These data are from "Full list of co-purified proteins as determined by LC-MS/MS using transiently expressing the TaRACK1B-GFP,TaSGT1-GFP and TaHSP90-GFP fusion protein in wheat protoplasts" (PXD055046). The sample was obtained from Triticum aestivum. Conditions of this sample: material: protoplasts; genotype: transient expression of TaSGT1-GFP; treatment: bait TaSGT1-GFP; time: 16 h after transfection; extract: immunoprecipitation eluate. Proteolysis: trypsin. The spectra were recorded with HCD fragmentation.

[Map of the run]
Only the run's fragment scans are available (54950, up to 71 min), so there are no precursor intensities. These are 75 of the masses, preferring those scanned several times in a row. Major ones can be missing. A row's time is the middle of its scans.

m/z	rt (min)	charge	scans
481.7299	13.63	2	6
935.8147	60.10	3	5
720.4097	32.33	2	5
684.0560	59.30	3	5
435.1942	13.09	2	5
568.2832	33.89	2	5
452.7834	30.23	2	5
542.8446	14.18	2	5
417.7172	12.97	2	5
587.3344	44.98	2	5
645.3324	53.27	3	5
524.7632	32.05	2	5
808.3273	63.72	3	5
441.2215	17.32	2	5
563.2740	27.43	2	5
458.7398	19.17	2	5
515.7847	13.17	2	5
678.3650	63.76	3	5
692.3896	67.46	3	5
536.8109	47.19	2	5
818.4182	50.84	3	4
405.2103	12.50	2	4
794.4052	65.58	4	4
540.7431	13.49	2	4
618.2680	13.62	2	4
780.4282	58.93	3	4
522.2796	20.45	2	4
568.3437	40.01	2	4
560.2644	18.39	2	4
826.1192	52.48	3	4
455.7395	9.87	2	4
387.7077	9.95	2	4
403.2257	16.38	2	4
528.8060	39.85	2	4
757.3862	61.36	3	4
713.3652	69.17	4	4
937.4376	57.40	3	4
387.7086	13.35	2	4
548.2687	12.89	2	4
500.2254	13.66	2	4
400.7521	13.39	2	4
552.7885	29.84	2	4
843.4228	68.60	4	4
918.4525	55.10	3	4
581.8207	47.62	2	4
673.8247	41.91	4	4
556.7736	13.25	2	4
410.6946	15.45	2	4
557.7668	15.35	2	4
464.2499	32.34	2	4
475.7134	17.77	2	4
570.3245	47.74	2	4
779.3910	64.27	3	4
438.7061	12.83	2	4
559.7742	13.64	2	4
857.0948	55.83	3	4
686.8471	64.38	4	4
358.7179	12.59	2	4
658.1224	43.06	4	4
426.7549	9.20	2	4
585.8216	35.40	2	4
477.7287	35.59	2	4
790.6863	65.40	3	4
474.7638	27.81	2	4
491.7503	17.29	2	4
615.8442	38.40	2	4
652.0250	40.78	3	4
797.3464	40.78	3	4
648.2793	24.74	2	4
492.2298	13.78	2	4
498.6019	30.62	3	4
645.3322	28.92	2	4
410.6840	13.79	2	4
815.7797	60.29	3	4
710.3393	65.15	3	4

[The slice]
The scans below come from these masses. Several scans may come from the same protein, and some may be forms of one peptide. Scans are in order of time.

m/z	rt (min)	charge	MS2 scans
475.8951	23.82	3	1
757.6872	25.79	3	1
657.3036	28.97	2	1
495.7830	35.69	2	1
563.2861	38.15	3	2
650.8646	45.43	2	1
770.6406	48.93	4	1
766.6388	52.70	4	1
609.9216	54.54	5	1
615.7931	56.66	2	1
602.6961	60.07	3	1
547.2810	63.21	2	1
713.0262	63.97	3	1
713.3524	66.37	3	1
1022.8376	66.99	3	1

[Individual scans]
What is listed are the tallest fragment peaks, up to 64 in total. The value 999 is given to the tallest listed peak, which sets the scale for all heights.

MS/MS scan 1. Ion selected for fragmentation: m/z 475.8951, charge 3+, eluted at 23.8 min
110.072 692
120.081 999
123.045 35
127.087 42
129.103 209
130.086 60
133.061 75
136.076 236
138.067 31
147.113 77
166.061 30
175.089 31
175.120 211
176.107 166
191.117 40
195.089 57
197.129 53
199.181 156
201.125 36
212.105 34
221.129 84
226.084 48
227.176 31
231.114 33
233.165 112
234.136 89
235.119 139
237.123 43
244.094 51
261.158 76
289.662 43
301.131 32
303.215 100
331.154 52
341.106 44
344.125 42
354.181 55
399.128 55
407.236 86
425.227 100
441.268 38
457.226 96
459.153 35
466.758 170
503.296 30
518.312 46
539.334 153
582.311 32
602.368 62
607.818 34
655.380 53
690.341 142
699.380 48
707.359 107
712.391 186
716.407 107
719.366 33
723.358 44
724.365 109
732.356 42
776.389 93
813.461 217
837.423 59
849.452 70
Sequence: FTTYHGHFM(ox)LR (confidence 99%)
Explained peaks: {"Imm-H": 110.072, "Imm-F": 120.081, "Imm-Y": 136.076, "y_1": 175.120, "a_2": 221.129, "b_2-H2O": 231.114, "y_7-CH4SO++": 425.227, "y_7++": 457.226, "y_4-CH4SO": 518.312, "y_4": 582.311, "y_6-CH4SO": 712.391, "y_5": 719.366, "y_6": 776.389, "y_7-CH4SO": 849.452}

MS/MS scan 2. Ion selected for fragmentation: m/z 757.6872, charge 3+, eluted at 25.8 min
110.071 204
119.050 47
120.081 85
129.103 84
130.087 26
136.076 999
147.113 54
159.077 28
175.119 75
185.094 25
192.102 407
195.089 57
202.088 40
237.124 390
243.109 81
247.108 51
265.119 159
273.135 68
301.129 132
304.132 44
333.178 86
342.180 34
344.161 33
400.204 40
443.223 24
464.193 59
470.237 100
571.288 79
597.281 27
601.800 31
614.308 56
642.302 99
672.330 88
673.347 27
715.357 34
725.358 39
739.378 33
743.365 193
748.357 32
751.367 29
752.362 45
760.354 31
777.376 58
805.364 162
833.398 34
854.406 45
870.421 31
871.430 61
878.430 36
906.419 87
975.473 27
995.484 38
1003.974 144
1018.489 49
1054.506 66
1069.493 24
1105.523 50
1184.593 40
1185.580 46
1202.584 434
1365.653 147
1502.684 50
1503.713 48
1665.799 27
Sequence: YTGGQVYHYPSFQATTHGEK (confidence 99%)
Explained peaks: {"Imm-H": 110.071, "Imm-F": 120.081, "y_1-H2O": 129.103, "y_1-NH3": 130.087, "Imm-Y": 136.076, "y_1": 147.113, "int. TG": 159.077, "int. PS": 185.094, "int. HG": 195.089, "a_2": 237.124, "int. GGQ": 243.109, "b_2-H2O": 247.108, "b_2": 265.119, "int. YH-CO": 273.135, "int. YH": 301.129, "b_3-H2O": 304.132, "y_3": 333.178, "int. GGQV": 342.180, "int. YHY": 464.193, "y_4": 470.237, "y_5": 571.288, "y_11++": 601.800, "y_6": 672.330, "y_7-H2O": 725.358, "y_7": 743.365, "y_14++": 833.398, "y_8-NH3": 854.406, "y_8": 871.430, "b_8": 906.419, "y_17++": 975.473, "y_18++": 1003.974, "y_9": 1018.489, "y_19++": 1054.506, "b_9": 1069.493, "y_10": 1105.523, "y_11-H2O": 1184.593, "y_11": 1202.584, "y_12": 1365.653, "y_13": 1502.684, "y_14": 1665.799}

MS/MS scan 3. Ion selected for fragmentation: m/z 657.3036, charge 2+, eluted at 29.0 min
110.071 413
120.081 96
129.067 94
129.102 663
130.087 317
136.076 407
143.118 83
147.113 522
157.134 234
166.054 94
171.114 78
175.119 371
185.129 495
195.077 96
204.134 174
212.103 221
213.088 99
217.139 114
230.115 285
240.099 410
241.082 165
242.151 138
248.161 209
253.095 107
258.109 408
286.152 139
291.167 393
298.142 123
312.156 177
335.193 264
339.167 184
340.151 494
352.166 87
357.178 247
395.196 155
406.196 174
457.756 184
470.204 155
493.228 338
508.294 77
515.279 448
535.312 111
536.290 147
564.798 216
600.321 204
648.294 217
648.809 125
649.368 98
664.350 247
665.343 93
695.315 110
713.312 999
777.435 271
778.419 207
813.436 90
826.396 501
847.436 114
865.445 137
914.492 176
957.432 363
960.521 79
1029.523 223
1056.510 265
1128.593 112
Sequence: QEVMIGYSDSGK (confidence 99%)
Explained peaks: {"y_1-H2O": 129.102, "y_1-NH3": 130.087, "Imm-Y": 136.076, "int. IG-CO": 143.118, "y_1": 147.113, "int. IG": 171.114, "y_2": 204.134, "a_2": 230.115, "b_2-H2O": 240.099, "b_2-NH3": 241.082, "b_2": 258.109, "y_3": 291.167, "b_3-H2O": 339.167, "b_3-NH3": 340.151, "b_3": 357.178, "y_4": 406.196, "b_4-H2O": 470.204, "y_5": 493.228, "y_7": 713.312, "y_8": 826.396, "y_9": 957.432, "y_10": 1056.510}
Apparently also in the isolation window: IAVDHLESISTK [z=2] - b_2 185.129, y_2 248.161, y_3 335.193, y_5 535.312, b_6 649.368, y_6 664.350, y_7 777.435, b_8 865.445, y_8 914.492, y_9 1029.523, y_10 1128.593

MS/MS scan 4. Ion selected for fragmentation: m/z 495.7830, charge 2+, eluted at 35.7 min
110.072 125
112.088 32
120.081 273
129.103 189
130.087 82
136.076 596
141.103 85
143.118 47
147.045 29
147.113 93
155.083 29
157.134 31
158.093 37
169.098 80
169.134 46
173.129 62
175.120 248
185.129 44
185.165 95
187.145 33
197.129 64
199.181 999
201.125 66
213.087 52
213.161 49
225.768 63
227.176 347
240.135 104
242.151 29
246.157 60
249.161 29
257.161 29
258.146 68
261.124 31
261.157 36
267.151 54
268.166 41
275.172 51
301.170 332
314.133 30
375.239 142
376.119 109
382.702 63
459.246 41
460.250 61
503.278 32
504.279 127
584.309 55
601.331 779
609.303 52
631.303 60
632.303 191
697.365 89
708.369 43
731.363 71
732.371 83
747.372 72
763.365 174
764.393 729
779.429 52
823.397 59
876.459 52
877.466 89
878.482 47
Sequence: LIYPESLR (confidence 95%)
Explained peaks: {"Imm-R-NH3": 112.088, "Imm-Y": 136.076, "y_1-NH3": 158.093, "int. SL-CO": 173.129, "y_1": 175.120, "a_2": 199.181, "int. SL": 201.125, "b_2": 227.176, "int. YP": 261.124, "y_5++": 301.170, "int. PES": 314.133, "y_3": 375.239, "y_6++": 382.702, "y_4": 504.279, "y_5-NH3": 584.309, "y_5": 601.331, "y_6-NH3": 747.372, "y_6": 764.393}

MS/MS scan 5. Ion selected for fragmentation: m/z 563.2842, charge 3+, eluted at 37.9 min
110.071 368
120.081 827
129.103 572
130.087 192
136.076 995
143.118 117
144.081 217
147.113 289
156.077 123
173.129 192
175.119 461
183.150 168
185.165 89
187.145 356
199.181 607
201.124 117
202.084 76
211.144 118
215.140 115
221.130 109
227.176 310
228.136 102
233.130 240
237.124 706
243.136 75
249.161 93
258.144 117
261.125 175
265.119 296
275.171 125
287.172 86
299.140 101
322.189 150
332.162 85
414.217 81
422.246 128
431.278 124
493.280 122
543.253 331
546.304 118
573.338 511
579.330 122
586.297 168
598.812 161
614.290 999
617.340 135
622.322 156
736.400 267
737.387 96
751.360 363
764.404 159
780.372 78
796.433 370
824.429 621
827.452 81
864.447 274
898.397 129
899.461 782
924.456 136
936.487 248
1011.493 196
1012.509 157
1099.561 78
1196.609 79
Sequence: TYINPYATFADAGRK (confidence 99%)
Explained peaks: {"Imm-F": 120.081, "y_1-H2O": 129.103, "y_1-NH3": 130.087, "Imm-Y": 136.076, "y_1": 147.113, "a_2": 237.124, "b_2": 265.119, "int. PYA": 332.162, "y_4": 431.278, "y_5": 546.304, "y_11++": 598.812, "y_6": 617.340, "y_7": 764.404, "b_8": 924.456, "y_9": 936.487, "y_10": 1099.561, "y_11": 1196.609}

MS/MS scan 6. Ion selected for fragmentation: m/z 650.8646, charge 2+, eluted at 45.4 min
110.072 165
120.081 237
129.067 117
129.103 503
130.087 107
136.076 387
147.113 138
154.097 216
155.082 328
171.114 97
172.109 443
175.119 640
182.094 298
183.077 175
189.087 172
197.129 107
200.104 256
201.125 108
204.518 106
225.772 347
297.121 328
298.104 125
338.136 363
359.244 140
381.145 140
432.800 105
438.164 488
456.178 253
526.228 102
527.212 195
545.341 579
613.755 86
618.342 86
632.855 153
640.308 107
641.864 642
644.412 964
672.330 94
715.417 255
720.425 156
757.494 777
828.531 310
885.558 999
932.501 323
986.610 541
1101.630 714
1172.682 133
Sequence: QADTGAIVSVLAR (confidence 99%)
Explained peaks: {"int. GA": 129.067, "a_2": 172.109, "y_1": 175.119, "b_2-H2O": 182.094, "b_2-NH3": 183.077, "b_2": 200.104, "b_3-H2O": 297.121, "b_3-NH3": 298.104, "y_3": 359.244, "b_5-NH3": 456.178, "b_6-H2O": 526.228, "b_6-NH3": 527.212, "y_5": 545.341, "p-H2O++": 641.864, "y_6": 644.412, "y_7": 757.494, "y_8": 828.531, "y_9": 885.558, "y_10": 986.610, "y_11": 1101.630, "y_12": 1172.682}

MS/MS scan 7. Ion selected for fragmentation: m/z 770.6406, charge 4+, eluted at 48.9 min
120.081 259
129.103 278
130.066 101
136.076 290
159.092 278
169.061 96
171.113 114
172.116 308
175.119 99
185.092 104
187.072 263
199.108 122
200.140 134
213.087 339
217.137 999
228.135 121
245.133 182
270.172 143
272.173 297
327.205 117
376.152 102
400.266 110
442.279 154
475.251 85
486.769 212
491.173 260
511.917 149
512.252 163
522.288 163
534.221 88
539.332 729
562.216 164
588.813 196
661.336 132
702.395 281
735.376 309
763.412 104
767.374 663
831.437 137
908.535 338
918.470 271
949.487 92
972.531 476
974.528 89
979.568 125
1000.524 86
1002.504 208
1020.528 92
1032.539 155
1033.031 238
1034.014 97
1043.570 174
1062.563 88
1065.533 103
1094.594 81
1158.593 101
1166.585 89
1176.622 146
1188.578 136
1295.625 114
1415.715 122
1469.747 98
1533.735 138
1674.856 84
Sequence: EGAPTAVSHGLWLNIPDYDAPTQM(ox)VKPR (confidence 90%)
Explained peaks: {"Imm-Y": 136.076, "Imm-W": 159.092, "b_2-H2O": 169.061, "y_1": 175.119, "b_2": 187.072, "y_2": 272.173, "int. PDY": 376.152, "y_3": 400.266, "y_8++": 486.769, "y_13+++": 511.917, "y_13+++ isotope": 512.252, "y_9++": 522.288, "int. PDYDA": 562.216, "y_11++": 661.336, "y_13-CH4SO++": 735.376, "y_13++": 767.374, "y_8-CH4SO": 908.535, "y_8": 972.531, "y_9-CH4SO": 979.568, "b_11-H2O": 1002.504, "y_9": 1043.570, "y_10-CH4SO": 1094.594, "y_10": 1158.593, "b_12-H2O": 1188.578, "b_14-H2O": 1415.715, "y_13-CH4SO": 1469.747, "y_13": 1533.735}
Apparently also in the isolation window: MIPTKPM(ox)VVETFSEYPPLGR [z=3] - b_2 245.133, y_4 442.279, y_5 539.332, y_6 702.395, y_7 831.437, y_8 918.470, y_9 1065.533, y_10 1166.585, y_11 1295.625

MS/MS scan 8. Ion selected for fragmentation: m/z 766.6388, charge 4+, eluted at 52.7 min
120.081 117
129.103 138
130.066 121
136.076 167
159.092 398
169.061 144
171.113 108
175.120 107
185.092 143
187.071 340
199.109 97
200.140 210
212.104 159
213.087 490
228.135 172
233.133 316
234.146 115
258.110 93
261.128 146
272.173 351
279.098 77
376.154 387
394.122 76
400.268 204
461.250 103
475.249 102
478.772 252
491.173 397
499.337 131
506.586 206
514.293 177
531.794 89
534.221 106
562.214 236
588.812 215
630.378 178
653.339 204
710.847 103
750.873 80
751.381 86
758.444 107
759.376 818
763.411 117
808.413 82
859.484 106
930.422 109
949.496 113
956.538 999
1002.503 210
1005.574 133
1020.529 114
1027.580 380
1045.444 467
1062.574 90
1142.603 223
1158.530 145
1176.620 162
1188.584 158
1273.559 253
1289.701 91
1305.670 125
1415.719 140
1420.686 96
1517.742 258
Against scan 7, the neutral mass is about 16.01 Da lighter. Shared peaks include scan 7's b_2, y_1, y_2 and y_3. Moved by the same mass, divided by the ion's charge: that scan's y_8 to 956.538, y_8++ to 478.772, y_9 to 1027.580, y_9++ to 514.293, y_10 to 1142.603.
Sequence: EGAPTAVSHGLWLNIPDYDAPTQMVKPR (confidence 99%)
Explained peaks: {"Imm-Y": 136.076, "Imm-W": 159.092, "b_2-H2O": 169.061, "int. AV": 171.113, "y_1": 175.120, "int. PD-CO": 185.092, "b_2": 187.071, "int. PT": 199.109, "int. LN-CO": 200.140, "int. PD": 213.087, "int. LN": 228.135, "b_3": 258.110, "y_2": 272.173, "int. DY": 279.098, "int. PDY": 376.154, "y_3": 400.268, "y_8++": 478.772, "y_4": 499.337, "y_13+++": 506.586, "y_9++": 514.293, "int. PDYDA": 562.214, "y_5": 630.378, "y_11++": 653.339, "y_12++": 710.847, "y_6": 758.444, "y_13++": 759.376, "y_7": 859.484, "y_8": 956.538, "b_11-H2O": 1002.503, "y_9": 1027.580, "y_10": 1142.603, "b_12-H2O": 1188.584, "y_11": 1305.670, "b_14-H2O": 1415.719, "y_12": 1420.686, "y_13": 1517.742}

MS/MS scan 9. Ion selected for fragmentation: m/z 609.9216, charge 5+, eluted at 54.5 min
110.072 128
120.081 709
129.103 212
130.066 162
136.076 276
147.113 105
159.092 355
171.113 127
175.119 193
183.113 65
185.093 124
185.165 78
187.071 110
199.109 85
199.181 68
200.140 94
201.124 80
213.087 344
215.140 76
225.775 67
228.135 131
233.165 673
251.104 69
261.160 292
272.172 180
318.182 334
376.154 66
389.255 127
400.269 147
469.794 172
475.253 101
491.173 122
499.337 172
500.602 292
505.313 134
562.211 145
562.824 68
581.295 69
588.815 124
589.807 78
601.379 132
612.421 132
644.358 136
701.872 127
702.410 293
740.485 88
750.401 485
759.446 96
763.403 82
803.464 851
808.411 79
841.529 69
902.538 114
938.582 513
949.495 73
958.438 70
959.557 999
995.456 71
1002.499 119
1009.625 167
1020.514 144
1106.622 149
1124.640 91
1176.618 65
Sequence: EGAPTAVSHGLWLNIPDYDAPTQLVKPR (confidence 99%)
Explained peaks: {"Imm-H": 110.072, "Imm-Y": 136.076, "Imm-W": 159.092, "y_1": 175.119, "b_2": 187.071, "y_2": 272.172, "int. PDY": 376.154, "y_3": 400.269, "y_8++": 469.794, "y_4": 499.337, "y_13+++": 500.602, "y_9++": 505.313, "y_10++": 562.824, "y_5": 612.421, "y_11++": 644.358, "y_12++": 701.872, "y_6": 740.485, "y_13++": 750.401, "y_7": 841.529, "y_8": 938.582, "b_11-H2O": 1002.499, "y_9": 1009.625, "b_11": 1020.514, "y_10": 1124.640}
Apparently also in the isolation window: LFGVTTLDVVR [z=2] - b_2 261.160, b_3 318.182, y_7 803.464, y_8 902.538, y_9 959.557, y_10 1106.622

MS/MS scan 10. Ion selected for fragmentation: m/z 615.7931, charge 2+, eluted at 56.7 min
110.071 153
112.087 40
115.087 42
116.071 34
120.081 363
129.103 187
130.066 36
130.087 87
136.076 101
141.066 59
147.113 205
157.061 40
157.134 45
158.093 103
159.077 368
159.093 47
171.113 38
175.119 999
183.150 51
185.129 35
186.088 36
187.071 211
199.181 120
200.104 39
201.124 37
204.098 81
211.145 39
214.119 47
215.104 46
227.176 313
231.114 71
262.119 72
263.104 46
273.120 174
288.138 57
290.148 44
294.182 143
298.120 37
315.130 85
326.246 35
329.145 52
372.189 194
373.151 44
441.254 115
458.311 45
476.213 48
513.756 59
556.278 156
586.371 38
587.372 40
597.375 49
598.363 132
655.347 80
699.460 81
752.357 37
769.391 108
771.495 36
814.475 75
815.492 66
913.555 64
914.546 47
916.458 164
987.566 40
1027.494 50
Sequence: DAQFNVDFFK (confidence 99%)
Explained peaks: {"Imm-F": 120.081, "y_1-H2O": 129.103, "y_1-NH3": 130.087, "y_1": 147.113, "a_2": 159.077, "b_2": 187.071, "y_2": 294.182, "b_3": 315.130, "int. NVD": 329.145, "y_3": 441.254, "int. FNVD": 476.213, "y_8-H2O++": 513.756, "y_4": 556.278, "y_5": 655.347, "y_6-NH3": 752.357, "y_6": 769.391, "y_7": 916.458, "y_8-NH3": 1027.494}

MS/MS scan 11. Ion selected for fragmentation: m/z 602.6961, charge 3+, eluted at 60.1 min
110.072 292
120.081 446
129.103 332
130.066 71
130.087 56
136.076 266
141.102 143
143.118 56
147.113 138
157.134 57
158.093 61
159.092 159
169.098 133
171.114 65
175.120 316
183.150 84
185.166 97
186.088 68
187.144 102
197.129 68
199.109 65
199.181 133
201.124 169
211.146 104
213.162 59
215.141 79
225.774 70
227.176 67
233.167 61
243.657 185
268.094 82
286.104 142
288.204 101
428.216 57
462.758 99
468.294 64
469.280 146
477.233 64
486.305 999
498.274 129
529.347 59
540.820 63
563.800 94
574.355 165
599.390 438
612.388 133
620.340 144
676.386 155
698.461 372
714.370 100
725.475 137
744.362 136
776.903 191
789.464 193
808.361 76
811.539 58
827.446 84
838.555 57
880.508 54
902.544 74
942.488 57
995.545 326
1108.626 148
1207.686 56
Sequence: APLLKDELDIVIPTIR (confidence 99%)
Explained peaks: {"a_2": 141.102, "y_1-NH3": 158.093, "b_2": 169.098, "int. PT-CO": 171.114, "y_1": 175.120, "int. PL-CO": 183.150, "int. IV-CO": 185.166, "int. TI-CO": 187.144, "int. TI-H2O": 197.129, "int. PT": 199.109, "int. LL-CO": 199.181, "int. PL": 211.146, "int. IV": 213.162, "int. TI": 215.141, "int. LL": 227.176, "y_4++": 243.657, "y_2": 288.204, "y_4-H2O": 468.294, "y_4-NH3": 469.280, "y_4": 486.305, "b_9++": 498.274, "y_5": 599.390, "y_6": 698.461, "y_7": 811.539, "b_8": 880.508, "b_9": 995.545, "b_10": 1108.626, "b_11": 1207.686}

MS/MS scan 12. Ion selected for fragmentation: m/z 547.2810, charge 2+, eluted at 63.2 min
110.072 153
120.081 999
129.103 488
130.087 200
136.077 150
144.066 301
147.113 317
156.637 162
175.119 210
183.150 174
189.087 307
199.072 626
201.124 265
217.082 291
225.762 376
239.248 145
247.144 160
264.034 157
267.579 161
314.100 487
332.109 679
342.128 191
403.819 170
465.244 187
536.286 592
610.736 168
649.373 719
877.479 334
Sequence: no peptide assigned

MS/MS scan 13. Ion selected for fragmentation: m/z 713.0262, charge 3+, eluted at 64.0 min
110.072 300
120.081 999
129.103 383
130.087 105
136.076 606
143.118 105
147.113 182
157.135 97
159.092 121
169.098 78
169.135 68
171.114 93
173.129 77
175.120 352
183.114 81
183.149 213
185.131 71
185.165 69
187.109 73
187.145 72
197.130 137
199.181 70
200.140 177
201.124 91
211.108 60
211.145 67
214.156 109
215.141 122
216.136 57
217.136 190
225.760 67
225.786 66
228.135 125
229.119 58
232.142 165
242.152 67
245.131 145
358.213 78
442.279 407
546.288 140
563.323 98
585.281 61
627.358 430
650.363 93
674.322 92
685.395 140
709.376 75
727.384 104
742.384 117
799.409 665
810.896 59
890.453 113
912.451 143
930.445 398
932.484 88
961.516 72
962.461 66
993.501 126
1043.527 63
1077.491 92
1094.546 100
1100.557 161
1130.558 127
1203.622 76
Sequence: QLIGPAM(ox)YFGLMGDGQPIGR (confidence 99%)
Explained peaks: {"Imm-F": 120.081, "Imm-Y": 136.076, "int. IG-CO": 143.118, "int. PA": 169.098, "int. IG": 171.114, "y_1": 175.120, "int. PI-CO": 183.149, "int. PI": 211.145, "a_2": 214.156, "int. LM-CO": 217.136, "y_2": 232.142, "b_2": 242.152, "int. LM": 245.131, "y_4": 442.279, "b_6-NH3": 563.323, "y_6": 627.358, "b_7-H2O": 709.376, "b_7": 727.384, "y_7": 742.384, "y_8": 799.409, "b_8": 890.453, "y_9-H2O": 912.451, "y_9": 930.445, "y_10": 1043.527, "b_10": 1094.546, "y_11": 1100.557}

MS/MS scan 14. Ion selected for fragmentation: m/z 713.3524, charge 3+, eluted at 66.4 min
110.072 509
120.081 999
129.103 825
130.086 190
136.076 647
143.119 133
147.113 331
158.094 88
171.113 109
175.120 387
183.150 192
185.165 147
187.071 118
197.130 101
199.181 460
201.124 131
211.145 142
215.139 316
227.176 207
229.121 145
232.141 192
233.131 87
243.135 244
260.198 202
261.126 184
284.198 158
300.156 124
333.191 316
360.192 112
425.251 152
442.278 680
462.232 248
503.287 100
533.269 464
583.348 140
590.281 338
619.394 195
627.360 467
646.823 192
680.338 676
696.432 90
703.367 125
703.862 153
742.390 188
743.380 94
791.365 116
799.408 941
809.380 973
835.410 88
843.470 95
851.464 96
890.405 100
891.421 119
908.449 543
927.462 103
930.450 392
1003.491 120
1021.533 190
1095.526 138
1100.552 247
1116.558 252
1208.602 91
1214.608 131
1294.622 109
Sequence: ELIGPAM(ox)YFGLMGDGQPIGR (confidence 99%)
Explained peaks: {"Imm-F": 120.081, "Imm-Y": 136.076, "y_1-NH3": 158.094, "y_1": 175.120, "a_2": 215.139, "y_2": 232.141, "b_2": 243.135, "y_4-NH3": 425.251, "y_4": 442.278, "y_6": 627.360, "y_7": 742.390, "y_8": 799.408, "y_9": 930.450, "b_10": 1095.526, "y_11": 1100.552, "b_11": 1208.602}
Apparently also in the isolation window: IIGLGEIM(ox)SGELVEFAEGTR [z=3] - b_2 227.176, b_3 284.198, y_3 333.191, y_4 462.232, y_5 533.269, b_6 583.348, y_6 680.338, b_7 696.432, y_7 809.380, b_8 843.470, y_8 908.449, y_9 1021.533, b_11 1116.558

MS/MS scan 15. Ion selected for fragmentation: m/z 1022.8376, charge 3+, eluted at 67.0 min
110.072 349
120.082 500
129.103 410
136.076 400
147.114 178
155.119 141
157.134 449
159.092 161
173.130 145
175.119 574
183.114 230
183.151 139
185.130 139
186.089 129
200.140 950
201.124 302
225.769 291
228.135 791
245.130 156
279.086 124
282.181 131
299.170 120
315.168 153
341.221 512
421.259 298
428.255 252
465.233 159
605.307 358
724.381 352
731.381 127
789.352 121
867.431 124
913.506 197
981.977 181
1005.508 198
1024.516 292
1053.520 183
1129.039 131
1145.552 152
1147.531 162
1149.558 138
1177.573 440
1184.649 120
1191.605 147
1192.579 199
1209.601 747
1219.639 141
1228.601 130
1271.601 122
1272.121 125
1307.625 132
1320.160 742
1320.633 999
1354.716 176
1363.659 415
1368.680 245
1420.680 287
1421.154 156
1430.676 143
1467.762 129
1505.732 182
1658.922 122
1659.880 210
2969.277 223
Sequence: NLLSPSTPFFFNTLYDPYREGADFVR (confidence 90%)
Explained peaks: {"Imm-F": 120.082, "Imm-Y": 136.076, "int. LS-CO": 173.130, "y_1": 175.119, "int. LS-H2O": 183.114, "a_2": 200.140, "int. LS": 201.124, "b_2": 228.135, "int. PF": 245.130, "b_3": 341.221, "y_3": 421.259, "b_4": 428.255, "y_10++": 605.307, "y_16++": 981.977, "y_18++": 1129.039, "y_19++": 1177.573, "y_10-H2O": 1191.605, "y_10-NH3": 1192.579, "y_10": 1209.601, "y_21++": 1271.601, "y_11-NH3": 1307.625, "y_22++": 1320.160, "y_23++": 1363.659}

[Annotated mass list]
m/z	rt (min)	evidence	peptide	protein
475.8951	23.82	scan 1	FTTYHGHFM(ox)LR	Protein transport protein Sec24-like (A0A9R1EM34)
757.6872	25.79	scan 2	YTGGQVYHYPSFQATTHGEK	Protein transport protein Sec24-like (A0A9R1EM34)
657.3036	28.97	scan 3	QEVMIGYSDSGK	-
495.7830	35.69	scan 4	LIYPESLR	Protein transport protein Sec24-like (A0A9R1EM34)
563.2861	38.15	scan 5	TYINPYATFADAGRK	Protein transport protein Sec24-like (A0A9R1EM34)
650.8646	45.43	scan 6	QADTGAIVSVLAR	Protein transport protein Sec24-like (A0A9R1EM34)
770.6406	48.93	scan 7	EGAPTAVSHGLWLNIPDYDAPTQM(ox)VKPR	UDP-arabinopyranose mutase (A0A3B6JJQ0)
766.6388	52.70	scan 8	EGAPTAVSHGLWLNIPDYDAPTQMVKPR	UDP-arabinopyranose mutase (A0A3B6JJQ0)
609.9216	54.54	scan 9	EGAPTAVSHGLWLNIPDYDAPTQLVKPR	a variant or close relative of UDP-arabinopyranose mutase (A0A3B6JJQ0)
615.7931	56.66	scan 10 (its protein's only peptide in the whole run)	DAQFNVDFFK	SUMO-activating enzyme subunit (A0A9R1ED02) (rests on one peptide)
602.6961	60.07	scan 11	APLLKDELDIVIPTIR	a variant or close relative of UDP-arabinopyranose mutase (A0A3B6JJQ0)
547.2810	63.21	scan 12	unassigned	-
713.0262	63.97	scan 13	QLIGPAM(ox)YFGLMGDGQPIGR	UDP-arabinopyranose mutase (A0A3B6JJQ0)
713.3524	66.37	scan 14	ELIGPAM(ox)YFGLMGDGQPIGR	UDP-arabinopyranose mutase (A0A3B6JJQ0) (or a close relative)
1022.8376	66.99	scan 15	NLLSPSTPFFFNTLYDPYREGADFVR	UDP-arabinopyranose mutase (A0A3B6JJQ0)

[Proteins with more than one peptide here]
- Scans 1, 2, 4, 5 and 6: 5 peptides of Protein transport protein Sec24-like (CAMPLR22A2D_LOCUS123, A0A9R1EM34). These scans cover residues 391-405, 667-686, 715-725, 793-805 and 848-855 of its 1052 residues.
- Scans 7, 8, 9, 11, 13, 14 and 15: 6 peptides of UDP-arabinopyranose mutase (LOC123097184, A0A3B6JJQ0) or of its close relatives.